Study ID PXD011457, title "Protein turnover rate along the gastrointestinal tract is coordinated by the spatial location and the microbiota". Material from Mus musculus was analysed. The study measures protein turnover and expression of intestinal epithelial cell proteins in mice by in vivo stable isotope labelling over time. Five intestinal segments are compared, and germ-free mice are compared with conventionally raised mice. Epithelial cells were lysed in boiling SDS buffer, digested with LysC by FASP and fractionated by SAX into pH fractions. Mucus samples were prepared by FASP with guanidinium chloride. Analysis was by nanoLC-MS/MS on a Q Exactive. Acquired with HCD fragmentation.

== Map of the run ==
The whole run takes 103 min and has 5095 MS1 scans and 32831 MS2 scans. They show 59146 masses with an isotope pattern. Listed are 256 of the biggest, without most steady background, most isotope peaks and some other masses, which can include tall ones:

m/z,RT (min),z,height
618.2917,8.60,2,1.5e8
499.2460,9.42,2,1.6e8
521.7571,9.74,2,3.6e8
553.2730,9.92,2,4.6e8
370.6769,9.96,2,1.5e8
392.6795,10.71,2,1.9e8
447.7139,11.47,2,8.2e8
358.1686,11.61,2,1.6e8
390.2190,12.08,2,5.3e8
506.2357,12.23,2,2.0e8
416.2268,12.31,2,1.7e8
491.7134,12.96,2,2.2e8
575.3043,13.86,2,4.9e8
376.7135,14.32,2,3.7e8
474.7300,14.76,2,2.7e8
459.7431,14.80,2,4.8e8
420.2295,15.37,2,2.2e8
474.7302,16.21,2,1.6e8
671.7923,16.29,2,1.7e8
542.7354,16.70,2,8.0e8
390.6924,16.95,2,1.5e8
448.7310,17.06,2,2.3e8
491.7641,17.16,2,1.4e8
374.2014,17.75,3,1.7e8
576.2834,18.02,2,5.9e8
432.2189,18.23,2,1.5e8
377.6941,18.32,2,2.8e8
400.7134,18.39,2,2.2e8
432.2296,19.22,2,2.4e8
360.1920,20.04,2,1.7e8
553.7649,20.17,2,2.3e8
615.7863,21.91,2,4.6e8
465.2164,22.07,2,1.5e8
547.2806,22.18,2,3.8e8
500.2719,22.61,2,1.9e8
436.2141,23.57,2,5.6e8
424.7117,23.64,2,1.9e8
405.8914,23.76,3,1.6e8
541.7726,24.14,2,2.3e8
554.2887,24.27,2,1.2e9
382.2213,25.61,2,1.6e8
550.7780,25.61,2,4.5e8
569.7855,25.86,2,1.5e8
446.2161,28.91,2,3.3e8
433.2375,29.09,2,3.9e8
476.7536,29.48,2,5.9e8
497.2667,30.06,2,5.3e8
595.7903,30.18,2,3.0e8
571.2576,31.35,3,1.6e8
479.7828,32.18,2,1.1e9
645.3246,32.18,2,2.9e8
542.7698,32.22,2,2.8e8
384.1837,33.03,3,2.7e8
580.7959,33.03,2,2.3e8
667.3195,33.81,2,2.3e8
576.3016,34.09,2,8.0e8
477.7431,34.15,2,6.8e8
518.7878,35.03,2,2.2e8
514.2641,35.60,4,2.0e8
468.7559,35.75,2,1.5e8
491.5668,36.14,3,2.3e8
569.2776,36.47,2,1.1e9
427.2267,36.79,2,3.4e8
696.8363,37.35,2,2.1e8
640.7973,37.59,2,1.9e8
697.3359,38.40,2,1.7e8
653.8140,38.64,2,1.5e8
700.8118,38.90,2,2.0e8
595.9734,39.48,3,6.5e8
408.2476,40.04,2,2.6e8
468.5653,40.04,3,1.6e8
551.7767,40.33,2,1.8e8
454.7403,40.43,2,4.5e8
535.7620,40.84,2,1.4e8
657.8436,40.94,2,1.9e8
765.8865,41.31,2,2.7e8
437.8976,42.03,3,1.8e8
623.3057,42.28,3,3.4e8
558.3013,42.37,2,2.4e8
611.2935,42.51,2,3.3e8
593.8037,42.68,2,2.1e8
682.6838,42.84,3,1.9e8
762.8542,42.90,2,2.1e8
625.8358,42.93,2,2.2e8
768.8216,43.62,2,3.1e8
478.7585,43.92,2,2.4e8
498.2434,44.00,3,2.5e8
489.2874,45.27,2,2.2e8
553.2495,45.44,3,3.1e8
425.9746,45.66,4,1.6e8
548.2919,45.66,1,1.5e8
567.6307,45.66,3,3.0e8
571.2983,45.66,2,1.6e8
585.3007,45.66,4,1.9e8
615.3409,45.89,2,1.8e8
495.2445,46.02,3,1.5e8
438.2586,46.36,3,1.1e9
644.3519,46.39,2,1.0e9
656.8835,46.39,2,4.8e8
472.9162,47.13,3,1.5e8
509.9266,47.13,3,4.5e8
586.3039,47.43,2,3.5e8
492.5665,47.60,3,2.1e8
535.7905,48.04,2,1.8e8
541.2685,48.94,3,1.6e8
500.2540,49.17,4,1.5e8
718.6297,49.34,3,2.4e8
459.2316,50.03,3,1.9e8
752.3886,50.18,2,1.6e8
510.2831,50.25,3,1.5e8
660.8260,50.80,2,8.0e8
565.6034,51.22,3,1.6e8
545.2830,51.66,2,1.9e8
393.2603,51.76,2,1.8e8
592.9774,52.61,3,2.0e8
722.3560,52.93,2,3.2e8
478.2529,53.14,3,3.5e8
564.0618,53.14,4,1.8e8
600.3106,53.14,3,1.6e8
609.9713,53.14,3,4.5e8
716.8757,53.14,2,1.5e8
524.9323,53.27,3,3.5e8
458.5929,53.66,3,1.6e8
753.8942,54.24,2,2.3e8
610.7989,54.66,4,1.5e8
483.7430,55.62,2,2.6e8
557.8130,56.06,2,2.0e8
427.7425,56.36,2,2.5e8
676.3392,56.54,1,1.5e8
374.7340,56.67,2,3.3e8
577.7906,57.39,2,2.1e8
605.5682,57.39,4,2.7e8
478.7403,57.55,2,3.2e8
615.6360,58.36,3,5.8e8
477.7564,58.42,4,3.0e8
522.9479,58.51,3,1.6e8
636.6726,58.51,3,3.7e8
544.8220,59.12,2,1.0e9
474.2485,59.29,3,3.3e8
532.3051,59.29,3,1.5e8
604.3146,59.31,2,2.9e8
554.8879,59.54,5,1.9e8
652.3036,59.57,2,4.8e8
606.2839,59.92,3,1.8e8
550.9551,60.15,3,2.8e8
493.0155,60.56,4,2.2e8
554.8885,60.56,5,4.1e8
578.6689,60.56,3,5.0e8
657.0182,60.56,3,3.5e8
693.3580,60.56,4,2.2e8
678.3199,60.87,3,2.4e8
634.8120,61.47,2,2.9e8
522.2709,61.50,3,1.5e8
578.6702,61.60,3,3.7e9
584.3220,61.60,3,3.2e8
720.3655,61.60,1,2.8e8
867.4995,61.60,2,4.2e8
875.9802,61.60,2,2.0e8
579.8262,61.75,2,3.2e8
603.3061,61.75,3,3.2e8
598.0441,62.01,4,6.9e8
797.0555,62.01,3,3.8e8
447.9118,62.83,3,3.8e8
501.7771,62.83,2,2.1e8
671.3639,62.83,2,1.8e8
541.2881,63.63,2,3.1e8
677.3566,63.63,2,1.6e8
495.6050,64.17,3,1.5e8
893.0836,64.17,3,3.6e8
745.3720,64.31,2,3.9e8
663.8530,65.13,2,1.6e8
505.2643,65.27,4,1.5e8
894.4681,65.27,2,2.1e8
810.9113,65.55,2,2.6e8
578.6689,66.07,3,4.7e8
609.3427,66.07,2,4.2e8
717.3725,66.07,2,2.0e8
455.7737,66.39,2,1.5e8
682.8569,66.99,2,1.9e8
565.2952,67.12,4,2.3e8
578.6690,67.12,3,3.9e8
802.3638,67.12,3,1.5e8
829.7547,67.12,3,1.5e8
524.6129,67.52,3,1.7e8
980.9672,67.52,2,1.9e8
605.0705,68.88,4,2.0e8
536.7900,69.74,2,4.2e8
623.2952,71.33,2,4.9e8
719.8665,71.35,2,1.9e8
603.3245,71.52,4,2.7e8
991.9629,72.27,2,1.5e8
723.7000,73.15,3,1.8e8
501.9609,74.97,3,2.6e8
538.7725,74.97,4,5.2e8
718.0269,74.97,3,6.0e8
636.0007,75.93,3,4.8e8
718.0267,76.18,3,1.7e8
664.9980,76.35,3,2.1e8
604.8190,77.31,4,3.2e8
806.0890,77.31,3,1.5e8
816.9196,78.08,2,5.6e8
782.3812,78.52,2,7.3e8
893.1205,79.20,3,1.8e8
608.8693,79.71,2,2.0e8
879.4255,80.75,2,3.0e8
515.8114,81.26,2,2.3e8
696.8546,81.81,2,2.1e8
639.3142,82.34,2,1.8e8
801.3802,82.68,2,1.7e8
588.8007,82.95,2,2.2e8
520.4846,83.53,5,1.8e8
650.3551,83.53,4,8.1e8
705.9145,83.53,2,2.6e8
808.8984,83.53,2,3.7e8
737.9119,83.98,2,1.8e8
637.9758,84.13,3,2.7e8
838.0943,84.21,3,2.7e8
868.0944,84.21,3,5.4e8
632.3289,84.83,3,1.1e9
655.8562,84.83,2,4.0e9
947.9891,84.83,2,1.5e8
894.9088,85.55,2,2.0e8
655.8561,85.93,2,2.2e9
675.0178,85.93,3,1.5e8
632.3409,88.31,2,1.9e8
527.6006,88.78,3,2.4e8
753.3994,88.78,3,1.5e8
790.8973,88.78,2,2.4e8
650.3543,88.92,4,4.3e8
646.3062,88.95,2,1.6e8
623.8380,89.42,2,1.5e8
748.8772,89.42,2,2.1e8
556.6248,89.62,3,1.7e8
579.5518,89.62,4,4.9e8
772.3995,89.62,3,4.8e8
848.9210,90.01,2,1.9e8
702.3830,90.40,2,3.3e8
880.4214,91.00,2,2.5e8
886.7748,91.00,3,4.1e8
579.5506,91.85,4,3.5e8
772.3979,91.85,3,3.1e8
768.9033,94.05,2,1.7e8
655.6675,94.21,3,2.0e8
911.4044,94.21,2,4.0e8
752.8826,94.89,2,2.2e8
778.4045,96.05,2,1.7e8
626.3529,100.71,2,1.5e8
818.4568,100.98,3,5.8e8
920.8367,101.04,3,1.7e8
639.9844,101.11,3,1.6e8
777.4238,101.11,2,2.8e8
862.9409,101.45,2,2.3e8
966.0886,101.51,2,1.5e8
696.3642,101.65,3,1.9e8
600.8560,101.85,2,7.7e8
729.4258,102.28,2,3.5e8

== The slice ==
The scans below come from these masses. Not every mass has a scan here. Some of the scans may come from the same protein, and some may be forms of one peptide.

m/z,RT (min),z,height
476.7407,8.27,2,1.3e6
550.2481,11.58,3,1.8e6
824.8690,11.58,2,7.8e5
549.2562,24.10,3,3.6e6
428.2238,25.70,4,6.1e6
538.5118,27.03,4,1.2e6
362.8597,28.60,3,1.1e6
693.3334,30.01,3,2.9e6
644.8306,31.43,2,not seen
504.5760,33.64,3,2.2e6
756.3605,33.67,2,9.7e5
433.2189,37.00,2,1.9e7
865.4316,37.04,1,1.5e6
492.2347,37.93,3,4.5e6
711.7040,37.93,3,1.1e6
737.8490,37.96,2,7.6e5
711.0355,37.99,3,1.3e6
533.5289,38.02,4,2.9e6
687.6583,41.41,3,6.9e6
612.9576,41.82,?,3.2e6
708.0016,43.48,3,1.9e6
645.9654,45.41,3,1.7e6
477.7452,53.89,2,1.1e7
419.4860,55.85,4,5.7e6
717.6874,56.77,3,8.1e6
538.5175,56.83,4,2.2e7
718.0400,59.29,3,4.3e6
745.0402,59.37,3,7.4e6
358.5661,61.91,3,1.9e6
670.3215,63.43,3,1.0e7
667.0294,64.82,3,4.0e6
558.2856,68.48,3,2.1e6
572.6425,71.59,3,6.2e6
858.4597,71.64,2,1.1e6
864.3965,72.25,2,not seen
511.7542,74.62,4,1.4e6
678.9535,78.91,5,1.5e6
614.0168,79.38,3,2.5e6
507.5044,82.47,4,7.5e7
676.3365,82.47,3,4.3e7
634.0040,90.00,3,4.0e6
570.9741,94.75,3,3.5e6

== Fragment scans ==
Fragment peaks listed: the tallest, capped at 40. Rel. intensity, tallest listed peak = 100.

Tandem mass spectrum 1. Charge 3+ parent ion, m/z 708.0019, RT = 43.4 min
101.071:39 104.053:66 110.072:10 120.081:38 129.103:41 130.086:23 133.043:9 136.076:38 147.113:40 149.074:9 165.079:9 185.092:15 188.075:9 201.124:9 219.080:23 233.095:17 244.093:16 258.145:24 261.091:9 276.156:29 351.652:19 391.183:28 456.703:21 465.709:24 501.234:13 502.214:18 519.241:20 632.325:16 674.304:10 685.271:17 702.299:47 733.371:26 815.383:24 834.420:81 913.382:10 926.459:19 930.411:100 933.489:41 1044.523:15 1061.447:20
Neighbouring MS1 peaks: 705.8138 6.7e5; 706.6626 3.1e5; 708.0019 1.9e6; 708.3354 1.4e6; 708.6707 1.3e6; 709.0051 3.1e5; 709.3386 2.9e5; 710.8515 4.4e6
First choice: QRC(cam)QELDMQVTTLQDEK
Conf.: 99%
Could also be: none close
Ions assigned:
- a1, 101.071
- imm(M), 104.053
- y1-H2O, 129.103
- y1-NH3, 130.086
- imm(C(cam)), 133.043
- y1, 147.113
- int(VT), 201.124
- int(QD), 244.093
- y2-H2O, 258.145
- y2, 276.156
- b5²⁺, 351.652
- y3, 391.183
- b7-H2O²⁺, 456.703
- b7²⁺, 465.709
- y4-H2O, 501.234
- y4-NH3, 502.214
- y4, 519.241
- y5, 632.325
- a5, 674.304
- b5-NH3, 685.271
- b5, 702.299
- y6, 733.371
- b6, 815.383
- y7, 834.420
- b7-NH3, 913.382
- b7, 930.411
- y8, 933.489
- y9-NH3, 1044.523
- b8, 1061.447

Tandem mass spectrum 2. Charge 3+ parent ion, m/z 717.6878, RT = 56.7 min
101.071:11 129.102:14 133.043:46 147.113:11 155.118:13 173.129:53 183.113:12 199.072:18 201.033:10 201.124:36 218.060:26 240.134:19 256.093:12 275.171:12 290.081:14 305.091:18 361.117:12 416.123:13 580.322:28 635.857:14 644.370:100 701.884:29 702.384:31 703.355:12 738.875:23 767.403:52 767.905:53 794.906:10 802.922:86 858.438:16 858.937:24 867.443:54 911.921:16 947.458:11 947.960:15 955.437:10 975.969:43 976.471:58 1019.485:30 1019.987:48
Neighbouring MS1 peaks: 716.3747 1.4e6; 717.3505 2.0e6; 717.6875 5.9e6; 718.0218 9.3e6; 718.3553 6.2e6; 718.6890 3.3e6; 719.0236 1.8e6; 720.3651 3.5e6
First choice: LSGC(cam)EAMDSQALVRC(cam)LRGK
Conf.: 99%
Could also be: none close
Ions assigned:
- imm(Q), 101.071
- y1-H2O, 129.102
- imm(C(cam)), 133.043
- y1, 147.113
- a2, 173.129
- b2-H2O, 183.113
- b2, 201.124
- int(GC(cam)), 218.060
- b3-H2O, 240.134
- int(C(cam)E), 290.081
- int(SGC(cam)), 305.091
- int(C(cam)EA), 361.117
- y11-NH3²⁺, 635.857
- y11²⁺, 644.370
- y12²⁺, 701.884
- y12²⁺ isotope, 702.384
- y13²⁺, 767.403
- y13²⁺ isotope, 767.905
- y14²⁺, 802.922
- y15-H2O²⁺, 858.438
- y15-NH3²⁺, 858.937
- y15²⁺, 867.443
- y16²⁺, 947.458
- y16²⁺ isotope, 947.960
- y17²⁺, 975.969
- y17²⁺ isotope, 976.471
- y18²⁺, 1019.485
- y18²⁺ isotope, 1019.987

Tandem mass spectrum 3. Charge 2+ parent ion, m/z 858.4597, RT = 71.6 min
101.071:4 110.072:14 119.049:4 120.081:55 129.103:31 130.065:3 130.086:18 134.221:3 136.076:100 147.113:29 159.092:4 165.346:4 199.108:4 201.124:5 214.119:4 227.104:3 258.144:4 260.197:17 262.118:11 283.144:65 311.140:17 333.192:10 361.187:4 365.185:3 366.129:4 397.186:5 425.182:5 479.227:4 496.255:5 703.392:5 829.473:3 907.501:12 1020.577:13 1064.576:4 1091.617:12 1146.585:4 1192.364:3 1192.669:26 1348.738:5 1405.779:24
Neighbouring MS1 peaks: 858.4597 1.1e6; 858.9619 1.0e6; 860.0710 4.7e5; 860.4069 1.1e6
First choice: YFGGVTALSREQFLK
Conf.: 99%
Could also be: none close
Ions assigned:
- imm(Q), 101.071
- imm(F), 120.081
- y1-H2O, 129.103
- y1-NH3, 130.086
- imm(Y), 136.076
- y1, 147.113
- int(VT), 201.124
- int(GGV), 214.119
- int(GVT), 258.144
- y2, 260.197
- int(FGG), 262.118
- a2, 283.144
- b2, 311.140
- int(FGGV), 361.187
- a4, 397.186
- b4, 425.182
- y13²⁺, 703.392
- y7, 907.501
- y8, 1020.577
- y9, 1091.617
- y10, 1192.669
- y12, 1348.738
- y13, 1405.779

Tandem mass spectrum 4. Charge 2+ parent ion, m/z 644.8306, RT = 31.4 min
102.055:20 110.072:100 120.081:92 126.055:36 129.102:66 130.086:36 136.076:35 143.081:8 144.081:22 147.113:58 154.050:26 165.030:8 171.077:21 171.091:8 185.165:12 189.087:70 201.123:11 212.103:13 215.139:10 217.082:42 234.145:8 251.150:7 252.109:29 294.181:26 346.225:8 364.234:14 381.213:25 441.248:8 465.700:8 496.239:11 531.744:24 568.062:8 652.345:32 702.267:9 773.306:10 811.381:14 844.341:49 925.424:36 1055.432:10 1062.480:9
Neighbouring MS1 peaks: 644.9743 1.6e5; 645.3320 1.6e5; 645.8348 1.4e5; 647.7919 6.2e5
First choice: ILHNSLDDSFK
Conf.: 99%
Could also be: none close
Ions assigned:
- imm(H), 110.072
- imm(F), 120.081
- y1-H2O, 129.102
- y1-NH3, 130.086
- y1, 147.113
- int(SL), 201.123
- int(LH), 251.150
- int(HN), 252.109
- y2, 294.181
- b3-H2O, 346.225
- b3, 364.234
- y3, 381.213
- y4, 496.239
- y9²⁺, 531.744
- y7, 811.381
- y8, 925.424
- y9, 1062.480

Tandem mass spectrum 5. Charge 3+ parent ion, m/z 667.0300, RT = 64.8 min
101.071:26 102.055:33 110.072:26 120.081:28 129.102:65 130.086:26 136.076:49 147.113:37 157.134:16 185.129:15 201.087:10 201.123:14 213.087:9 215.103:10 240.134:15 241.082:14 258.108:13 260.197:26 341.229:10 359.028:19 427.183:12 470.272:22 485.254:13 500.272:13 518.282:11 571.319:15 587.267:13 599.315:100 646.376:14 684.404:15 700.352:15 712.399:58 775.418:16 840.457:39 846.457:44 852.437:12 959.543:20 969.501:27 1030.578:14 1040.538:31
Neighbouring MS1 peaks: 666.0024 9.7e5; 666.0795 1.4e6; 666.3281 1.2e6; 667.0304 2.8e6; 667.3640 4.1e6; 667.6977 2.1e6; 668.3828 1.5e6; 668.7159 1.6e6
First choice: RALEELQEAIAEKEELK
Conf.: 99%
Could also be: none close
Ions assigned:
- imm(Q), 101.071
- imm(E), 102.055
- y1-H2O, 129.102
- y1-NH3, 130.086
- y1, 147.113
- int(AL-CO), 157.134
- int(AL), 185.129
- int(EA), 201.087
- int(QE), 258.108
- y2, 260.197
- b3, 341.229
- b4, 470.272
- b8²⁺, 485.254
- y4-H2O, 500.272
- y4, 518.282
- a5, 571.319
- b5, 599.315
- y5, 646.376
- a6, 684.404
- b6, 712.399
- y6, 775.418
- b7, 840.457
- y7, 846.457
- y8, 959.543
- b8, 969.501
- y9, 1030.578
- b9, 1040.538

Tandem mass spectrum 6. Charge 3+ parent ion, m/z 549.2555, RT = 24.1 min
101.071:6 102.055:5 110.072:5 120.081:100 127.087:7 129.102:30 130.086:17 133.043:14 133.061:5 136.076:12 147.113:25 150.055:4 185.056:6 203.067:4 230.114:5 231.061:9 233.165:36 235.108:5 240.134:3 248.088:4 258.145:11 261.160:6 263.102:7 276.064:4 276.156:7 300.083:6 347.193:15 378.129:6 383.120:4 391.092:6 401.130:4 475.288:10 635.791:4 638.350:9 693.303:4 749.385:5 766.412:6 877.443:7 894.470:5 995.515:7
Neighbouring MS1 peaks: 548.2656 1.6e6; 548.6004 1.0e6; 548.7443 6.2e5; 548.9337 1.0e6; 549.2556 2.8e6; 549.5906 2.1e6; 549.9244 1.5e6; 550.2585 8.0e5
First choice: LFDDC(cam)TQQYKAEK
Conf.: 99%
Could also be: none close
Ions assigned:
- imm(Q), 101.071
- imm(E), 102.055
- imm(F), 120.081
- y1-H2O, 129.102
- y1-NH3, 130.086
- imm(C(cam)), 133.043
- imm(Y), 136.076
- y1, 147.113
- int(DD-CO), 203.067
- int(TQ), 230.114
- int(DD), 231.061
- a2, 233.165
- int(FD-CO), 235.108
- y2-H2O, 258.145
- b2, 261.160
- int(FD), 263.102
- int(DC(cam)), 276.064
- y2, 276.156
- y3, 347.193
- int(FDD), 378.129
- int(DDC(cam)), 391.092
- y4, 475.288
- y10²⁺, 635.791
- y5, 638.350
- y11²⁺, 693.303
- y6-NH3, 749.385
- y6, 766.412
- y7-NH3, 877.443
- y7, 894.470
- y8, 995.515

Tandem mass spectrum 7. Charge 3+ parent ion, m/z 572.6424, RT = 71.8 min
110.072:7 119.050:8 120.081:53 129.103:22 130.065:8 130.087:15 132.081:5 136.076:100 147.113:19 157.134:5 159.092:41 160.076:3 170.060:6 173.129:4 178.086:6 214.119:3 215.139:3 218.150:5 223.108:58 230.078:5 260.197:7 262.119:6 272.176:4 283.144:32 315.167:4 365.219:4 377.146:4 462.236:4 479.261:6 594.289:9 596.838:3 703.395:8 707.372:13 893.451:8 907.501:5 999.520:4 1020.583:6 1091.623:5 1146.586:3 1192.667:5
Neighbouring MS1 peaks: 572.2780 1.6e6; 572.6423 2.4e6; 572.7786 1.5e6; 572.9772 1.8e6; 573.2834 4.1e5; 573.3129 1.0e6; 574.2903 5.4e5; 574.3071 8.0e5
The same neutral mass as scan 3, at another charge and at about the same time. Recurring here: scan 3's y1, y2, y7, y8, y9, y10 and y13²⁺.
First choice: YFGGVTALSREQFLK
Conf.: 99%
Could also be: none close
Ions assigned:
- imm(F), 120.081
- y1-H2O, 129.103
- y1-NH3, 130.087
- imm(Y), 136.076
- y1, 147.113
- int(GGV), 214.119
- y2, 260.197
- int(FGG), 262.119
- a2, 283.144
- int(GGVT), 315.167
- y10²⁺, 596.838
- y13²⁺, 703.395
- y7, 907.501
- y8, 1020.583
- y9, 1091.623
- y10, 1192.667
Probably mixed in: SYWLDNFAK, 2+, precursor 572.28. Ions: y2 218.150, y3 365.219, y4 479.261, y5 594.289, y6 707.372, y7 893.451

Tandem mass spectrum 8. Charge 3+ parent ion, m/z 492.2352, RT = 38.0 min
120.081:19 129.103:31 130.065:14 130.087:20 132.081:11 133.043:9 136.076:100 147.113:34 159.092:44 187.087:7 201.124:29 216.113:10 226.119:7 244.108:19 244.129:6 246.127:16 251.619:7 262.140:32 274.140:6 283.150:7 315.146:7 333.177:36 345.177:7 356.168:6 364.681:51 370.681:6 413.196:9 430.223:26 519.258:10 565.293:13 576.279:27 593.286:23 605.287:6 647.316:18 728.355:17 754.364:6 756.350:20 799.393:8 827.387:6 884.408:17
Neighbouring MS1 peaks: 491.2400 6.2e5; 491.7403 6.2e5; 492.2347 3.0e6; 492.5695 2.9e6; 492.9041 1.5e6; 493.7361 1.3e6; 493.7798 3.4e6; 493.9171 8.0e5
First choice: ESPVTVDAEVADDK
Conf.: 90%
Could also be: none close
Ions assigned:
- y1-H2O, 129.103
- y1-NH3, 130.087
- y1, 147.113
- y2-H2O, 244.129
- y2, 262.140
- y5²⁺, 274.140
- b4, 413.196
- b7, 728.355
- b8, 799.393

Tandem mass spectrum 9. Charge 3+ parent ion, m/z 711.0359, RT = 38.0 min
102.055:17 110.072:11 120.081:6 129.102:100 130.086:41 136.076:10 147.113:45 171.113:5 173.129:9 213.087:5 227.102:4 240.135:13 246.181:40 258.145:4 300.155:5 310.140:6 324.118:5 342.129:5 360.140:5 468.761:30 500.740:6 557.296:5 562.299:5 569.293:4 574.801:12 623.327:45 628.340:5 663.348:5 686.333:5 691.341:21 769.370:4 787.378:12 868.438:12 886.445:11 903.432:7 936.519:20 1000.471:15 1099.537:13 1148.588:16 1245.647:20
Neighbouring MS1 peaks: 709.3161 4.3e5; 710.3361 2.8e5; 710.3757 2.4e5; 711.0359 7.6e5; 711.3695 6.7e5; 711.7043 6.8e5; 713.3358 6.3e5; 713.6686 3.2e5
First choice: LGEKEETVPPDYRLEEVK
Conf.: 99%
Could also be: none close
Ions assigned:
- imm(E), 102.055
- y1-H2O, 129.102
- y1-NH3, 130.086
- imm(Y), 136.076
- y1, 147.113
- b2, 171.113
- int(PD), 213.087
- int(EK-H2O), 240.135
- y2, 246.181
- int(EK), 258.145
- b3, 300.155
- int(PPD), 310.140
- int(EET-H2O), 342.129
- int(EET), 360.140
- y7²⁺, 468.761
- b5, 557.296
- int(YRLE), 562.299
- y9²⁺, 574.801
- y10²⁺, 623.327
- b6, 686.333
- b7-H2O, 769.370
- b7, 787.378
- b8-H2O, 868.438
- b8, 886.445
- y7, 936.519
- y9, 1148.588
- y10, 1245.647

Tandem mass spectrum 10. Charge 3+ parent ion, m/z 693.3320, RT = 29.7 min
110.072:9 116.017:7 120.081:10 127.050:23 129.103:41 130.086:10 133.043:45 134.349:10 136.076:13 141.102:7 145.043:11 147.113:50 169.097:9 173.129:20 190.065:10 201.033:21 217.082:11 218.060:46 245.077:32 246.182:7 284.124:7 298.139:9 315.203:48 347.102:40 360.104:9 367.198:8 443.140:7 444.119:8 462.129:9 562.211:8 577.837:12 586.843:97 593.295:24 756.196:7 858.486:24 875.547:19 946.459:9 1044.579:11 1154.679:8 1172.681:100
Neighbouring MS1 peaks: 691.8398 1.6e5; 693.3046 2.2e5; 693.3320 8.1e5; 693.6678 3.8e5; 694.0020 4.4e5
First choice: C(cam)GEDEDTVPAEYRLKPAK
Conf.: 90%
Could also be: none close
Ions assigned:
- y1-H2O, 129.103
- y1-NH3, 130.086
- a1, 133.043
- imm(Y), 136.076
- int(PA-CO), 141.102
- y1, 147.113
- int(PA), 169.097
- a2, 190.065
- int(DT), 217.082
- b2, 218.060
- int(ED), 245.077
- int(PAE), 298.139
- y3, 315.203
- b3, 347.102
- int(DED), 360.104
- b4-H2O, 444.119
- b4, 462.129
- y10-H2O²⁺, 577.837
- y10²⁺, 586.843
- y7, 875.547
- y10-H2O, 1154.679
- y10, 1172.681

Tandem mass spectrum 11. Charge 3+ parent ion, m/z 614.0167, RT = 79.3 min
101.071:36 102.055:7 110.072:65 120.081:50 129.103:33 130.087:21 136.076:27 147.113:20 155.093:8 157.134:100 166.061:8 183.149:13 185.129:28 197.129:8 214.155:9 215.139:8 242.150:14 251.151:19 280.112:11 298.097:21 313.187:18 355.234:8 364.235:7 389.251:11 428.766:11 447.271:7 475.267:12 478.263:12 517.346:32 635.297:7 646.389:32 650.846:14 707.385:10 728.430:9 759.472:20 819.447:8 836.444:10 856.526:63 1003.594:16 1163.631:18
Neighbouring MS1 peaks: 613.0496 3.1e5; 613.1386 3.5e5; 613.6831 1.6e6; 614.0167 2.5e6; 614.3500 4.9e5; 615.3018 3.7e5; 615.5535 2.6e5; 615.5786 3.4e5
First choice: ALQLLHC(cam)FPLETRLK isolated at M+1
Conf.: 99%
Could also be: none close
Ions assigned:
- imm(Q), 101.071
- imm(E), 102.055
- imm(H), 110.072
- imm(F), 120.081
- y1-H2O, 129.103
- y1-NH3, 130.087
- y1, 147.113
- a2, 157.134
- b2, 185.129
- int(LQ-CO), 214.155
- int(LQ), 242.150
- int(LH), 251.151
- int(HC(cam)), 298.097
- b3, 313.187
- int(LQL), 355.234
- int(LLH), 364.235
- y7²⁺, 428.766
- y4, 517.346
- y5, 646.389
- y10²⁺, 650.846
- y11²⁺, 707.385
- y6, 759.472
- y13-NH3²⁺, 819.447
- b7, 836.444
- y7, 856.526
- y8, 1003.594
- y9, 1163.631

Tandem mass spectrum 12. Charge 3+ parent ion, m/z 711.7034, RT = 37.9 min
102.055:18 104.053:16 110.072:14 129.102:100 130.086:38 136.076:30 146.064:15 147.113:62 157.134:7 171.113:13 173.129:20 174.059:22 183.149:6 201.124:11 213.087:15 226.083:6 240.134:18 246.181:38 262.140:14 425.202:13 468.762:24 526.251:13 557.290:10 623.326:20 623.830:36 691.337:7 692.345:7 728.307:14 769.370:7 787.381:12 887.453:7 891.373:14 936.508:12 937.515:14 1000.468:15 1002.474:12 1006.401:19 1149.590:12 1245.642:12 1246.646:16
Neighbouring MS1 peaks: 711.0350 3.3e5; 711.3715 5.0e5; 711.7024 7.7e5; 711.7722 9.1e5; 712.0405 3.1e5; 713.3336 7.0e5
First choice: LGEKEETVPPDYRLEEVK isolated at M+2
Conf.: 90%
Could also be: none close
Ions assigned:
- imm(E), 102.055
- y1-H2O, 129.102
- y1-NH3, 130.086
- imm(Y), 136.076
- y1, 147.113
- b2, 171.113
- y2, 246.181
- y7²⁺, 468.762
- b5, 557.290
- y10²⁺, 623.326
- y10²⁺ isotope, 623.830
- b7-H2O, 769.370
- b7, 787.381
- y7, 936.508
- y7 isotope, 937.515
- y10, 1245.642
- y10 isotope, 1246.646

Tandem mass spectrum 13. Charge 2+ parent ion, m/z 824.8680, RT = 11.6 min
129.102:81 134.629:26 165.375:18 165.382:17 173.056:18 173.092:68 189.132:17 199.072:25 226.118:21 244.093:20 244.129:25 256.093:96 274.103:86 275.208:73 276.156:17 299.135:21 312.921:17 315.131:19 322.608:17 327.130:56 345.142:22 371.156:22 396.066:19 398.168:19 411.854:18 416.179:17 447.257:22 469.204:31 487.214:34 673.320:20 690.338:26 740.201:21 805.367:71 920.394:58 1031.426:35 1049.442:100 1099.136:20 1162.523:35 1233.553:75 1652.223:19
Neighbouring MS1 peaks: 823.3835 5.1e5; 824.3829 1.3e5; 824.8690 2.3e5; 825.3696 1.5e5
First choice: GDTAAALEDDNEGDKK
Conf.: 99%
Could also be: none close
Ions assigned:
- y1-H2O, 129.102
- b2, 173.056
- int(TA), 173.092
- int(NE), 244.093
- int(DK), 244.129
- b3-H2O, 256.093
- b3, 274.103
- y2, 275.208
- b4-H2O, 327.130
- b4, 345.142
- b5-H2O, 398.168
- b5, 416.179
- y4, 447.257
- b6-H2O, 469.204
- b6, 487.214
- y6-NH3, 673.320
- y6, 690.338
- y7, 805.367
- y8, 920.394
- y9-H2O, 1031.426
- y9, 1049.442
- y10, 1162.523
- y11, 1233.553

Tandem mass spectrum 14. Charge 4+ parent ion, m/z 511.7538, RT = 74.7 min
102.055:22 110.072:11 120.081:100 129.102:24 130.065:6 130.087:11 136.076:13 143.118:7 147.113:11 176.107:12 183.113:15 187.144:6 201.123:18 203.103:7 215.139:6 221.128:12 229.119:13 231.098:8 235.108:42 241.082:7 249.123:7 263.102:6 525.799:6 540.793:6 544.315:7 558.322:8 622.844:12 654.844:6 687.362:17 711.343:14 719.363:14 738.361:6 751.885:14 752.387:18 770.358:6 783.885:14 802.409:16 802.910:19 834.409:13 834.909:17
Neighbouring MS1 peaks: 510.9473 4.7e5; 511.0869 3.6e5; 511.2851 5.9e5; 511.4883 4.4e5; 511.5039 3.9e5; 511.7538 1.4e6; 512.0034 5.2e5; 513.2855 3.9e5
First choice: LDFTEEEELLSRRM(ox)MK isolated at M+1
Conf.: 45%
Could also be: LDFTEEEELLSRRMM(ox)K isolated at M+1 - 45%
Too few site-determining ions to place the modification firmly.
Ions assigned (best match):
- imm(E), 102.055
- imm(F), 120.081
- y1-H2O, 129.102
- y1-NH3, 130.087
- y1, 147.113
- a2, 201.123
- b2, 229.119
- y8²⁺, 525.799
- y10-CH4SO²⁺, 622.844
- y10²⁺, 654.844
- y11-CH4SO²⁺, 687.362
- y11²⁺, 719.363
- y12-CH4SO²⁺, 751.885
- y12-CH4SO²⁺ isotope, 752.387
- y12²⁺, 783.885
- y13-CH4SO²⁺, 802.409
- y13-CH4SO²⁺ isotope, 802.910
- y13²⁺, 834.409
- y13²⁺ isotope, 834.909

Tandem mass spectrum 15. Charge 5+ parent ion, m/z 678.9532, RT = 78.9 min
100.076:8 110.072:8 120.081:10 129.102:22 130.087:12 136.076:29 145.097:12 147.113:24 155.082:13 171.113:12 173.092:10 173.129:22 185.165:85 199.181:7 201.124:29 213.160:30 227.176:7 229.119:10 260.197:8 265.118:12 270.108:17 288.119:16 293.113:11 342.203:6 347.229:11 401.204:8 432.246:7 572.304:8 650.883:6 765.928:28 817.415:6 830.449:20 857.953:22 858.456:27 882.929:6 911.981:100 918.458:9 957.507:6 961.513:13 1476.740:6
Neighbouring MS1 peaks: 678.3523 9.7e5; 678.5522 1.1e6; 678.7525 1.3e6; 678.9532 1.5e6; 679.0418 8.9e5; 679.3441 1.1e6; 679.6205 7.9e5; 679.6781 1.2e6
First choice: ATDLLVSMRC(cam)LGASPTPGEVQRHLQTHGIDK isolated at M+3
Conf.: 60%
Could also be: none close
Ions assigned:
- imm(H), 110.072
- y1-H2O, 129.102
- y1-NH3, 130.087
- a2, 145.097
- y1, 147.113
- b2-H2O, 155.082
- b2, 173.092
- b3-H2O, 270.108
- b3, 288.119
- int(DLL), 342.203
- b4, 401.204
- y4, 432.246
- y15³⁺, 572.304
- y15²⁺, 857.953
- y15²⁺ isotope, 858.456

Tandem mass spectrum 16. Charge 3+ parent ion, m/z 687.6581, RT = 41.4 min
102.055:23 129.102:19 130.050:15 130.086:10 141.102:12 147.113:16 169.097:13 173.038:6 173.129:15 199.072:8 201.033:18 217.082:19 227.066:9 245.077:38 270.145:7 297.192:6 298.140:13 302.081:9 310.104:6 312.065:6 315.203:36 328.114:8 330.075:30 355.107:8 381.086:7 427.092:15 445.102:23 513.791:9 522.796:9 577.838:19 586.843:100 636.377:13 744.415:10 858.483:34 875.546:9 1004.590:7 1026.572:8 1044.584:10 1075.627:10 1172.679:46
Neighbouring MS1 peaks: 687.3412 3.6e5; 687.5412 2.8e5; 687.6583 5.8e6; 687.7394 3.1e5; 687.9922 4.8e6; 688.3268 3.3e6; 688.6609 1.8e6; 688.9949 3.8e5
Relative to scan 10, the neutral mass is about 17.02 Da lighter. Shared peaks include that scan's y1, y3, y7, y10 and y10²⁺. Shifted by that mass: scan 10's b2 to 201.033, b3 to 330.075, b4 to 445.102.
First choice: C(pyrocam)GEDEDTVPAEYRLKPAK
Conf.: 75%
Could also be: none close
Ions assigned:
- imm(E), 102.055
- y1-H2O, 129.102
- y1-NH3, 130.086
- int(PA-CO), 141.102
- y1, 147.113
- int(PA), 169.097
- a2, 173.038
- int(DT-H2O), 199.072
- b2, 201.033
- int(DT), 217.082
- int(ED-H2O), 227.066
- int(ED), 245.077
- y3-H2O, 297.192
- int(PAE), 298.140
- a3, 302.081
- b3-H2O, 312.065
- y3, 315.203
- b3, 330.075
- b4-H2O, 427.092
- b4, 445.102
- y10-H2O²⁺, 577.838
- y10²⁺, 586.843
- y11²⁺, 636.377
- y13²⁺, 744.415
- y7, 875.546
- y8, 1004.590
- y9, 1075.627
- y10, 1172.679

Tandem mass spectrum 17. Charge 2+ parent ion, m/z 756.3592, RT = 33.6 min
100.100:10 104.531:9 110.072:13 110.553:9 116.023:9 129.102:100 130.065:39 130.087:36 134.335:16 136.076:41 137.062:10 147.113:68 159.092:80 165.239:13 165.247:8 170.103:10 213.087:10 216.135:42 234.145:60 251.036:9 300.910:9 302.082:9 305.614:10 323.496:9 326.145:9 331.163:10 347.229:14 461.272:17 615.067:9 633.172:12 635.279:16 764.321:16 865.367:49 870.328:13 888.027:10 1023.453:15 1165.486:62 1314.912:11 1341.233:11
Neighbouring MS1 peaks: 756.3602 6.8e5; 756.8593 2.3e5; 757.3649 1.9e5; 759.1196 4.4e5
First choice: GREYEETWNLSK
Conf.: 99%
Could also be: none close
Ions assigned:
- y1-H2O, 129.102
- y1-NH3, 130.087
- imm(Y), 136.076
- y1, 147.113
- imm(W), 159.092
- y2-H2O, 216.135
- y2, 234.145
- b3-NH3, 326.145
- y3, 347.229
- y4, 461.272
- b5, 635.279
- b6, 764.321
- b7, 865.367
- b9, 1165.486

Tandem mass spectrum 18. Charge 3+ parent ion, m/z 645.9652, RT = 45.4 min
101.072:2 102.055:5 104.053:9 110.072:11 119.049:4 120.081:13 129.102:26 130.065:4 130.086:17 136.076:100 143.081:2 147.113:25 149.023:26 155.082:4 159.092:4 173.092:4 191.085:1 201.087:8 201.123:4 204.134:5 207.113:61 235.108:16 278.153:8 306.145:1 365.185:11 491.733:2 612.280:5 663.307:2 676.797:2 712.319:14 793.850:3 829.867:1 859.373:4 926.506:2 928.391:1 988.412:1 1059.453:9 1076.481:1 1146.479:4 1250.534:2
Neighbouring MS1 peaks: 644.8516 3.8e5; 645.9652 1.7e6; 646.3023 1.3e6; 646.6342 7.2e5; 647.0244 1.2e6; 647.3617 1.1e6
First choice: LGSFC(cam)LSEAGAGSDSFAMK isolated at M+1
Conf.: 60%
Could also be: C(cam)PTDELSLSNC(cam)AVVNEK - 5%
More than one peptide fits the precursor and some of the fragments.
Ions assigned (best match):
- imm(E), 102.055
- imm(M), 104.053
- imm(F), 120.081
- y1-H2O, 129.102
- y1-NH3, 130.086
- y1, 147.113
- y2, 278.153

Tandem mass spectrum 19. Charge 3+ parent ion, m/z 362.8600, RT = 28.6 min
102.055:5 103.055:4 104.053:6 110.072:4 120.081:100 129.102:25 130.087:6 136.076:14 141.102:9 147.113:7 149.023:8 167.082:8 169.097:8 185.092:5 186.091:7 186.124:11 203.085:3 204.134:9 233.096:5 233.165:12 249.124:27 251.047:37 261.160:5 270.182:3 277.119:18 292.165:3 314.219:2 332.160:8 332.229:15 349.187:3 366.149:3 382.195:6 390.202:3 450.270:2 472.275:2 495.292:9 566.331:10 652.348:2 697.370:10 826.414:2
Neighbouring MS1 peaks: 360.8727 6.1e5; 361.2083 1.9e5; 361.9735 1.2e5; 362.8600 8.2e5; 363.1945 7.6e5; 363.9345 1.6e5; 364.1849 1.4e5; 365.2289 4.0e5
First choice: LFEMAYK(cam)K
Conf.: 75%
Could also be: none close
Ions assigned:
- imm(E), 102.055
- imm(M), 104.053
- imm(F), 120.081
- y1-H2O, 129.102
- y1-NH3, 130.087
- imm(Y), 136.076
- y1, 147.113
- int(MA), 203.085
- a2, 233.165
- int(FE-CO), 249.124
- b2, 261.160
- int(FE), 277.119
- y2-H2O, 314.219
- y2, 332.229
- y5²⁺, 349.187
- int(MAY), 366.149
- b3, 390.202
- y3, 495.292
- y4, 566.331
- y5, 697.370
- y6, 826.414

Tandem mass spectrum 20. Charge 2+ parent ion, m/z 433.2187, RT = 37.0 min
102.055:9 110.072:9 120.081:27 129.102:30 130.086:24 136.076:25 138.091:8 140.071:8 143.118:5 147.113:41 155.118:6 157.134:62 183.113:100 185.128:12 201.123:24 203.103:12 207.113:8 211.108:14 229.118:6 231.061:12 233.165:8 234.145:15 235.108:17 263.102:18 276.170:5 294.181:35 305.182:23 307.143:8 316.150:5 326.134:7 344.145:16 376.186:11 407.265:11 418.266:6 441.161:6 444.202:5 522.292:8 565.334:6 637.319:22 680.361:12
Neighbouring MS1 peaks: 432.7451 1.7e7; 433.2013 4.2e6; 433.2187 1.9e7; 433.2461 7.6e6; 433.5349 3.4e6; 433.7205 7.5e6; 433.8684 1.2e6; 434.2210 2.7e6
First choice: EVDDLFK
Conf.: 99%
Could also be: none close
Ions assigned:
- a1, 102.055
- imm(F), 120.081
- y1-H2O, 129.102
- y1-NH3, 130.086
- y1, 147.113
- a2, 201.123
- b2-H2O, 211.108
- b2, 229.118
- y2-H2O, 276.170
- y2, 294.181
- a3, 316.150
- b3-H2O, 326.134
- b3, 344.145
- int(DLF), 376.186
- y3, 407.265
- b4-H2O, 441.161
- y4, 522.292
- y5, 637.319
Probably mixed in: ALDFIASK, 2+, precursor 432.75. Ions: b2 185.128, y2 234.145, y3 305.182, y4 418.266, y5 565.334, y6 680.361

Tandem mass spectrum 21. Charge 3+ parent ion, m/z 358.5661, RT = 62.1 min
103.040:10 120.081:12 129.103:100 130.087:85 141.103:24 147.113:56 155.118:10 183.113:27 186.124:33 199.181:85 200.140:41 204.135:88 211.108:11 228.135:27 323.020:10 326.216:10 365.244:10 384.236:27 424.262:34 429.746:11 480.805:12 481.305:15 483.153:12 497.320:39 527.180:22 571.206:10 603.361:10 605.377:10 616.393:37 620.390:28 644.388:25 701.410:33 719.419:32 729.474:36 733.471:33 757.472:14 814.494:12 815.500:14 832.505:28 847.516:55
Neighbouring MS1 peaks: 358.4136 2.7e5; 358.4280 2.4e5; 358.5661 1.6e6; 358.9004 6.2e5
First choice: ILNLRFLGK
Conf.: 99%
Could also be: none close
Ions assigned:
- imm(F), 120.081
- y1-H2O, 129.103
- y1-NH3, 130.087
- y1, 147.113
- y2-H2O, 186.124
- a2, 199.181
- int(LN-CO), 200.140
- y2, 204.135
- int(LN), 228.135
- int(NLR), 384.236
- y7²⁺, 424.262
- y8²⁺, 480.805
- int(LNLR), 497.320
- y5-NH3, 603.361
- y5, 620.390
- a6, 729.474
- y6, 733.471
- b6, 757.472
- y7, 847.516

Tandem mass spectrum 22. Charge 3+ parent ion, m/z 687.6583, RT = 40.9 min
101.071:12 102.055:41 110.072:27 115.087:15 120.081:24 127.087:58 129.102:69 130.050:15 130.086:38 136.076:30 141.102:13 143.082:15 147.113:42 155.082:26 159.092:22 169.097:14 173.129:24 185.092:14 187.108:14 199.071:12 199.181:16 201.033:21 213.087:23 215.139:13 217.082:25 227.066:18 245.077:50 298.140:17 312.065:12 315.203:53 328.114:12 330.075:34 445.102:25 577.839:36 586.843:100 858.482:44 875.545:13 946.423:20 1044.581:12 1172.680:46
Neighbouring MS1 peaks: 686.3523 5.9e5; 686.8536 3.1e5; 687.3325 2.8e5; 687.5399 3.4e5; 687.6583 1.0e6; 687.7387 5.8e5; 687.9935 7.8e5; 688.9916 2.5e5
First choice: C(pyrocam)GEDEDTVPAEYRLKPAK
Conf.: 40%
Could also be: none close
Ions assigned:
- imm(E), 102.055
- y1-H2O, 129.102
- y1-NH3, 130.086
- imm(Y), 136.076
- int(PA-CO), 141.102
- y1, 147.113
- int(PA), 169.097
- int(DT-H2O), 199.071
- b2, 201.033
- int(DT), 217.082
- int(ED-H2O), 227.066
- int(ED), 245.077
- int(PAE), 298.140
- b3-H2O, 312.065
- y3, 315.203
- b3, 330.075
- b4, 445.102
- y10-H2O²⁺, 577.839
- y10²⁺, 586.843
- y7, 875.545
- y10, 1172.680

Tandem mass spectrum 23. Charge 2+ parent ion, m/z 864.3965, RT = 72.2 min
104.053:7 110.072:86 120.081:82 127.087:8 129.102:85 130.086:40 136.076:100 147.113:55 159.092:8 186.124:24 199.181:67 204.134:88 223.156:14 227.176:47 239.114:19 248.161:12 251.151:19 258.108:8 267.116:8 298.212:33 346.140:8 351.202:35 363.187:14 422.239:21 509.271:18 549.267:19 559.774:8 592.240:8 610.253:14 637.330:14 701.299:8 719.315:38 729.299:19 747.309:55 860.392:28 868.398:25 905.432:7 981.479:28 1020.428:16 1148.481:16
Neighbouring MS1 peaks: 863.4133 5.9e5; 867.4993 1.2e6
First choice: (pyro)-QFSYTHIC(cam)AGASAFGK
Conf.: 99%
Could also be: none close
Ions assigned:
- imm(H), 110.072
- imm(F), 120.081
- y1-H2O, 129.102
- y1-NH3, 130.086
- imm(Y), 136.076
- y1, 147.113
- y2-H2O, 186.124
- y2, 204.134
- int(HI-CO), 223.156
- int(TH), 239.114
- int(HI), 251.151
- b3, 346.140
- y3, 351.202
- y4, 422.239
- y5, 509.271
- y11²⁺, 559.774
- b5-H2O, 592.240
- b5, 610.253
- y7, 637.330
- a6, 719.315
- b6-H2O, 729.299
- b6, 747.309
- b7, 860.392
- y9, 868.398
- y10, 981.479
- b8, 1020.428
- b10, 1148.481

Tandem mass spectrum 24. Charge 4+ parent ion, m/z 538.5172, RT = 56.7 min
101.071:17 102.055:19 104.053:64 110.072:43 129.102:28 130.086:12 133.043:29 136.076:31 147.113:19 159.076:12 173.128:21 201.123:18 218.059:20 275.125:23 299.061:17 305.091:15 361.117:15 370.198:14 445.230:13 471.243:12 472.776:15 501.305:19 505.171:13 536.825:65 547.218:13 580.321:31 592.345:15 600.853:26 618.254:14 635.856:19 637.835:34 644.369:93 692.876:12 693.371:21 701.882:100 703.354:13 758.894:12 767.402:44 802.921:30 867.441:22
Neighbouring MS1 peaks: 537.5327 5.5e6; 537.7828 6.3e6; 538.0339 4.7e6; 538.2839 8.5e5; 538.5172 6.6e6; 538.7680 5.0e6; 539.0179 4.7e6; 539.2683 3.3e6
The same neutral mass as scan 2, at another charge and at about the same time. Recurring here: that scan's b2, y1, y11²⁺, y12²⁺, y13²⁺, y14²⁺ and y15²⁺.
First choice: LSGC(cam)EAMDSQALVRC(cam)LRGK
Conf.: 99%
Could also be: none close
Ions assigned:
- imm(Q), 101.071
- imm(E), 102.055
- imm(M), 104.053
- y1-H2O, 129.102
- y1-NH3, 130.086
- imm(C(cam)), 133.043
- y1, 147.113
- a2, 173.128
- b2, 201.123
- int(GC(cam)), 218.059
- int(SGC(cam)), 305.091
- int(C(cam)EA), 361.117
- y8²⁺, 501.305
- y9²⁺, 536.825
- b5, 547.218
- y10-NH3²⁺, 592.345
- y10²⁺, 600.853
- b6, 618.254
- y11-NH3²⁺, 635.856
- y11²⁺, 644.369
- y12-H2O²⁺, 692.876
- y12-NH3²⁺, 693.371
- y12²⁺, 701.882
- y13-NH3²⁺, 758.894
- y13²⁺, 767.402
- y14²⁺, 802.921
- y15²⁺, 867.441

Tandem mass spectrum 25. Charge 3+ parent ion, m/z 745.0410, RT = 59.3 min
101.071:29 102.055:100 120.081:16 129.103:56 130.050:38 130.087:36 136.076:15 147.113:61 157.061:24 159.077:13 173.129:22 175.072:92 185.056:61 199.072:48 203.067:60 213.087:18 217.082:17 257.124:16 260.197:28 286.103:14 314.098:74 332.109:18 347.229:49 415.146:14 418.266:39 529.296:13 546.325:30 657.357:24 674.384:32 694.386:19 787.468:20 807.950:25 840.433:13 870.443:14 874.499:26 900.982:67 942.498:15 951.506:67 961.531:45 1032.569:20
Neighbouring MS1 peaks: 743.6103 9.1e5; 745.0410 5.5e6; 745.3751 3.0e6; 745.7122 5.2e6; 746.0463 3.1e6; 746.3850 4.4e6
First choice: DSETGENIRQAASSLQQASLK
Conf.: 99%
Could also be: none close
Ions assigned:
- imm(Q), 101.071
- imm(E), 102.055
- y1-H2O, 129.103
- y1-NH3, 130.087
- y1, 147.113
- int(TG), 159.077
- a2, 175.072
- b2-H2O, 185.056
- int(SE-H2O), 199.072
- b2, 203.067
- int(SE), 217.082
- int(QQ), 257.124
- y2, 260.197
- b3-H2O, 314.098
- b3, 332.109
- y3, 347.229
- b4-H2O, 415.146
- y4, 418.266
- y5-NH3, 529.296
- y5, 546.325
- y6-NH3, 657.357
- y6, 674.384
- y13²⁺, 694.386
- y7, 787.468
- y15²⁺, 807.950
- y8, 874.499
- y17²⁺, 900.982
- y18-H2O²⁺, 942.498
- y18²⁺, 951.506
- y9, 961.531
- y10, 1032.569

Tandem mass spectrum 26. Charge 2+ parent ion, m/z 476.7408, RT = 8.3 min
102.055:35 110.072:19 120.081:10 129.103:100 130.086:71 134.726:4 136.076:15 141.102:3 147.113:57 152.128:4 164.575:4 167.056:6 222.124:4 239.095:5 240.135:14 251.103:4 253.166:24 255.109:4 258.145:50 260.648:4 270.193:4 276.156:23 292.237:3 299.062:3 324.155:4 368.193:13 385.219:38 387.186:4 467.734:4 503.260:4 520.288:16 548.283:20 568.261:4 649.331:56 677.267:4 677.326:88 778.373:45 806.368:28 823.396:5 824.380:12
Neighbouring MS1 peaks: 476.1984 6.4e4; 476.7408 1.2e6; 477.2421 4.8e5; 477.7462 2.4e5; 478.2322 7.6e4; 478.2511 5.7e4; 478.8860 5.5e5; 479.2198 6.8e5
First choice: LRDYEEK
Conf.: 99%
Could also be: none close
Ions assigned:
- imm(E), 102.055
- y1-H2O, 129.103
- y1-NH3, 130.086
- imm(Y), 136.076
- y1, 147.113
- b2-NH3, 253.166
- y2-H2O, 258.145
- b2, 270.193
- y2, 276.156
- b3-NH3, 368.193
- b3, 385.219
- y3-H2O, 387.186
- precursor-H2O²⁺, 467.734
- a4, 520.288
- b4, 548.283
- y4, 568.261
- a5, 649.331
- b5, 677.326
- a6, 778.373
- b6, 806.368

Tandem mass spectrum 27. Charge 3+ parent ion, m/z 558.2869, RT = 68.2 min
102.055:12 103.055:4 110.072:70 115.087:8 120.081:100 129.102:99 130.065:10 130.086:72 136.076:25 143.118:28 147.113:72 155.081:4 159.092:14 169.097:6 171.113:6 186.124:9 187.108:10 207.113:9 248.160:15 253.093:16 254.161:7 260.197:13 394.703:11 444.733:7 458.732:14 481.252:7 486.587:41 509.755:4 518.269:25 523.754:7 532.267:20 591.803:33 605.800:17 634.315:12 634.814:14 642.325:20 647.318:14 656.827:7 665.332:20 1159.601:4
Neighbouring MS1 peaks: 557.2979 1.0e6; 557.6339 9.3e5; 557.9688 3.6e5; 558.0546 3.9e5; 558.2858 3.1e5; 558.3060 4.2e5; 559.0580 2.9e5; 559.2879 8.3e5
First choice: not identified

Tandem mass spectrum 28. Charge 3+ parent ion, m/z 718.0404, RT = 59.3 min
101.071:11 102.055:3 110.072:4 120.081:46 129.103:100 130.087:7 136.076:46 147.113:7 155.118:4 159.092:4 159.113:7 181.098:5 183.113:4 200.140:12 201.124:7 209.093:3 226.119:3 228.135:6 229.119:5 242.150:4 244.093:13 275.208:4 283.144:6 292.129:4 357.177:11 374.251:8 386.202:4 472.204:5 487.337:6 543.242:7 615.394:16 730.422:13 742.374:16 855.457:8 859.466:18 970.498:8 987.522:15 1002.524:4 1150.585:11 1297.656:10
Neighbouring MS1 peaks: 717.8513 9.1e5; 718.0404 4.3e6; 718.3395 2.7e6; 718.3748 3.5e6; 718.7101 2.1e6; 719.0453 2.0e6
First choice: AKADIQDIFYQEDQIRAK
Conf.: 99%
Could also be: none close
Ions assigned:
- imm(Q), 101.071
- imm(E), 102.055
- imm(F), 120.081
- y1-H2O, 129.103
- y1-NH3, 130.087
- imm(Y), 136.076
- y1, 147.113
- b2-NH3, 183.113
- b2, 200.140
- y2-NH3, 201.124
- int(DI), 229.119
- int(IQ), 242.150
- int(QD), 244.093
- int(YQ), 292.129
- int(DIQ), 357.177
- y3, 374.251
- b4, 386.202
- int(DIQD), 472.204
- y4, 487.337
- y5, 615.394
- y6, 730.422
- b7, 742.374
- b8, 855.457
- y7, 859.466
- y8-NH3, 970.498
- y8, 987.522
- b9, 1002.524
- y9, 1150.585
- y10, 1297.656

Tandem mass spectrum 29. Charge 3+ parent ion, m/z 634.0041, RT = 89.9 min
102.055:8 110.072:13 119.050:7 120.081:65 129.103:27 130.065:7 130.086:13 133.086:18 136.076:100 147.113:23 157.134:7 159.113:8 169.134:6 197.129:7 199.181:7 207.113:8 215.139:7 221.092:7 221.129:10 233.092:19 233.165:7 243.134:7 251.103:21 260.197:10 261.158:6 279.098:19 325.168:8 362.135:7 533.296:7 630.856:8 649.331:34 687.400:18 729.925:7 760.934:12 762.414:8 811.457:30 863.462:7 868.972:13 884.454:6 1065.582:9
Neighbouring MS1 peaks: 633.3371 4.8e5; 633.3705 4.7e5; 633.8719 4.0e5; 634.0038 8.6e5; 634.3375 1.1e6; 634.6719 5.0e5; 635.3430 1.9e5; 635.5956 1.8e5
First choice: YDTFIQRITIPVRDY
Conf.: 99%
Could also be: none close
Ions assigned:
- imm(F), 120.081
- imm(Y), 136.076
- int(PV-CO), 169.134
- int(PV), 197.129
- int(IT), 215.139
- int(FI-CO), 233.165
- a2, 251.103
- int(FI), 261.158
- b2, 279.098
- y5²⁺, 325.168
- b3-H2O, 362.135
- y10²⁺, 630.856
- y5, 649.331
- y11²⁺, 687.400
- y12²⁺, 760.934
- y6, 762.414
- y13²⁺, 811.457
- y7, 863.462
- y14²⁺, 868.972

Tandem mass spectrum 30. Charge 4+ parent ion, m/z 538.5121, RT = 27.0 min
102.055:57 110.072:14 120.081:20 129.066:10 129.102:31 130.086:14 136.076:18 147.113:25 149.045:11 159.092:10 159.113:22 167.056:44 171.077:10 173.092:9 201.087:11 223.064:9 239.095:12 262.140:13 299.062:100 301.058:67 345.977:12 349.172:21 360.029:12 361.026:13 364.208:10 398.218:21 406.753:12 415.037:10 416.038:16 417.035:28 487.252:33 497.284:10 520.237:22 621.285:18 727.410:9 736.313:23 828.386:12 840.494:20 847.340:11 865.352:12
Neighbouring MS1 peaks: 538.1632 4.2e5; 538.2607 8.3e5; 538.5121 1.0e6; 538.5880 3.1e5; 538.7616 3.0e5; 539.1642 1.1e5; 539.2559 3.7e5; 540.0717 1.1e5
First choice: unknown

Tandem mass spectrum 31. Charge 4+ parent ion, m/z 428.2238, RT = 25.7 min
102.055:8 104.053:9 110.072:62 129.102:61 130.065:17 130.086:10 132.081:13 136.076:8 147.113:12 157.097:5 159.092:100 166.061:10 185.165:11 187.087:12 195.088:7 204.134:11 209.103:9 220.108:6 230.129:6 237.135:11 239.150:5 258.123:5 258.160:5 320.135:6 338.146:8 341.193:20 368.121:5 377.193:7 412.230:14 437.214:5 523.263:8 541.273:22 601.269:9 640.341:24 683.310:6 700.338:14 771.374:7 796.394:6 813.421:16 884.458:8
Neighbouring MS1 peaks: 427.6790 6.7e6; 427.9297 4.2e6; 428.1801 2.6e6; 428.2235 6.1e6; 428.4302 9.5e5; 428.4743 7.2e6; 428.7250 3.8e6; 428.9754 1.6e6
First choice: IVRASNGDAWVEAHGK
Conf.: 99%
Could also be: none close
Ions assigned:
- imm(E), 102.055
- imm(H), 110.072
- y1-H2O, 129.102
- y1-NH3, 130.086
- y1, 147.113
- imm(W), 159.092
- a2, 185.165
- int(HG), 195.088
- y2, 204.134
- int(AH), 209.103
- int(AW-CO), 230.129
- int(AW), 258.123
- int(EAH-H2O), 320.135
- int(EAH), 338.146
- y3, 341.193
- y4, 412.230
- int(VEAH), 437.214
- y5-H2O, 523.263
- y5, 541.273
- y6, 640.341
- b8-NH3, 796.394
- b8, 813.421
- b9, 884.458

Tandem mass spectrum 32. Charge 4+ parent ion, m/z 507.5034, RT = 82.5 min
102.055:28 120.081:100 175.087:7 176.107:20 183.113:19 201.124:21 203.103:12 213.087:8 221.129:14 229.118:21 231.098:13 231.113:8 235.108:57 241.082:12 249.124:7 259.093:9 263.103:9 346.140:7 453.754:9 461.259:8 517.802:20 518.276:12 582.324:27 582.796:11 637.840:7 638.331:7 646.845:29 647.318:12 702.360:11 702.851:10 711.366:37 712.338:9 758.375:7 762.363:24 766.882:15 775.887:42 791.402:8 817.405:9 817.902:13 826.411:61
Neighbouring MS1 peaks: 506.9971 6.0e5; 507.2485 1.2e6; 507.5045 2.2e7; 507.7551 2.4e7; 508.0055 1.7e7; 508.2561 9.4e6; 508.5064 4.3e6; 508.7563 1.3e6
First choice: LDFTEEEELLSRRMMK
Conf.: 99%
Could also be: none close
Ions assigned:
- imm(E), 102.055
- imm(F), 120.081
- a2, 201.124
- int(TE-CO), 203.103
- int(TE-H2O), 213.087
- int(FT-CO), 221.129
- b2, 229.118
- int(TE), 231.098
- int(FT-H2O), 231.113
- int(DF-CO), 235.108
- int(EE-H2O), 241.082
- int(FT), 249.124
- int(EE), 259.093
- int(DF), 263.103
- y7²⁺, 461.259
- y8²⁺, 517.802
- y9²⁺, 582.324
- y10-H2O²⁺, 637.840
- y10-NH3²⁺, 638.331
- y10²⁺, 646.845
- y11-H2O²⁺, 702.360
- y11-NH3²⁺, 702.851
- y11²⁺, 711.366
- y12-H2O²⁺, 766.882
- y12²⁺, 775.887
- y6-NH3, 791.402
- y13-H2O²⁺, 817.405
- y13-NH3²⁺, 817.902
- y13²⁺, 826.411

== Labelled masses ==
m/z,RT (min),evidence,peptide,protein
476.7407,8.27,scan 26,LRDYEEK,Hook1
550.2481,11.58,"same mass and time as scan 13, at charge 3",GDTAAALEDDNEGDKK,Eif5b
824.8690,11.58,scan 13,GDTAAALEDDNEGDKK,Eif5b
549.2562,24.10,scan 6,LFDDC(cam)TQQYKAEK,Ppp2r5d
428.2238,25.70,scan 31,IVRASNGDAWVEAHGK,Hspa9
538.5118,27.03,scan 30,unlabelled,-
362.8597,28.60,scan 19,LFEMAYK(cam)K (uncertain),"Hspa9, if the peptide is right"
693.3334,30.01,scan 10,C(cam)GEDEDTVPAEYRLKPAK,Cast
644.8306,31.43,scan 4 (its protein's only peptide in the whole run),ILHNSLDDSFK,Srbd1 (rests on one peptide)
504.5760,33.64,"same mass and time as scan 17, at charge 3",GREYEETWNLSK,RIKEN cDNA 2900026A02 gene (A0A1B0GR85)
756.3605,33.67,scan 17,GREYEETWNLSK,RIKEN cDNA 2900026A02 gene (A0A1B0GR85)
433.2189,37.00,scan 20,EVDDLFK,Calml4
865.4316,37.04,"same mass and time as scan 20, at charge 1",EVDDLFK,Calml4
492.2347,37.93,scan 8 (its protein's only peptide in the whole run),ESPVTVDAEVADDK,Tp53bp1 (rests on one peptide)
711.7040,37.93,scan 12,LGEKEETVPPDYRLEEVK isolated at M+2,Cast
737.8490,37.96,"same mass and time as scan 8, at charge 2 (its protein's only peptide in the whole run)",ESPVTVDAEVADDK,Tp53bp1 (rests on one peptide)
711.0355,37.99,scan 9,LGEKEETVPPDYRLEEVK,Cast
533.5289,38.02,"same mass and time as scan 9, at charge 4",LGEKEETVPPDYRLEEVK,Cast
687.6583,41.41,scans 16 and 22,C(pyrocam)GEDEDTVPAEYRLKPAK (uncertain),"Cast, if the peptide is right"
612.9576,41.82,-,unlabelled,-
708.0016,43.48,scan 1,QRC(cam)QELDMQVTTLQDEK,Hook1
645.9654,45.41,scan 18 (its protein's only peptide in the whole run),LGSFC(cam)LSEAGAGSDSFAMK isolated at M+1 (uncertain),"Acadsb, if the peptide is right (rests on one peptide)"
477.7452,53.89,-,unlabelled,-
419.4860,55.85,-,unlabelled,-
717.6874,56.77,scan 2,LSGC(cam)EAMDSQALVRC(cam)LRGK,Ces2c
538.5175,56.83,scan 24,LSGC(cam)EAMDSQALVRC(cam)LRGK,Ces2c
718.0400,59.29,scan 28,AKADIQDIFYQEDQIRAK,Mrps23
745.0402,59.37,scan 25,DSETGENIRQAASSLQQASLK,Hspa9
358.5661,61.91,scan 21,ILNLRFLGK,Supt5h
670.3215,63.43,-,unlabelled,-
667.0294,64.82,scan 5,RALEELQEAIAEKEELK,Hook1
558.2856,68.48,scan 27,unlabelled,-
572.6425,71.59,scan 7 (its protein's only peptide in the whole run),YFGGVTALSREQFLK,B4galt4 (rests on one peptide)
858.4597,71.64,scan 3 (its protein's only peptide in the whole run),YFGGVTALSREQFLK,B4galt4 (rests on one peptide)
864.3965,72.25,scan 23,(pyro)-QFSYTHIC(cam)AGASAFGK,Etfa
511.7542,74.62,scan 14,LDFTEEEELLSRRM(ox)MK isolated at M+1 (site uncertain),Ces2c
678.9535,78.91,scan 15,ATDLLVSMRC(cam)LGASPTPGEVQRHLQTHGIDK isolated at M+3 (uncertain),"Calml4, if the peptide is right"
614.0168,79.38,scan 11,ALQLLHC(cam)FPLETRLK isolated at M+1,Uba6
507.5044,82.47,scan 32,LDFTEEEELLSRRMMK,Ces2c
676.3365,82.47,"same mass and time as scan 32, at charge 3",LDFTEEEELLSRRMMK,Ces2c
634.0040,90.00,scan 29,YDTFIQRITIPVRDY,Calml4
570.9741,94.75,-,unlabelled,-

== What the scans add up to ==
- Scans 1, 5 and 26: 3 peptides of Protein Hook homolog 1 (Hook1, Q8BIL5). These scans cover residues 182-215 and 657-663 of its 728 residues.
- Scans 2, 14, 24 and 32: 2 peptides of Acylcarnitine hydrolase (Ces2c, Q91WG0). These scans cover residues 279-297 and 476-491 of its 561 residues.
- Scans 9, 10 and 12: 2 peptides of Calpastatin (Cast, P51125). These scans cover residues 408-425 and 548-565 of its 788 residues. Scans 16 and 22 may belong here too.
- Scans 20 and 29: 2 peptides of Calmodulin-like protein 4 (Calml4, Q91WQ9). These scans cover residues 121-127 and 139-153 of its 153 residues. Scan 15 may belong here too.
- Scans 25 and 31: 2 peptides of Stress-70 protein, mitochondrial (Hspa9, P38647). These scans cover residues 144-159 and 626-646 of its 679 residues. Scan 19 may belong here too.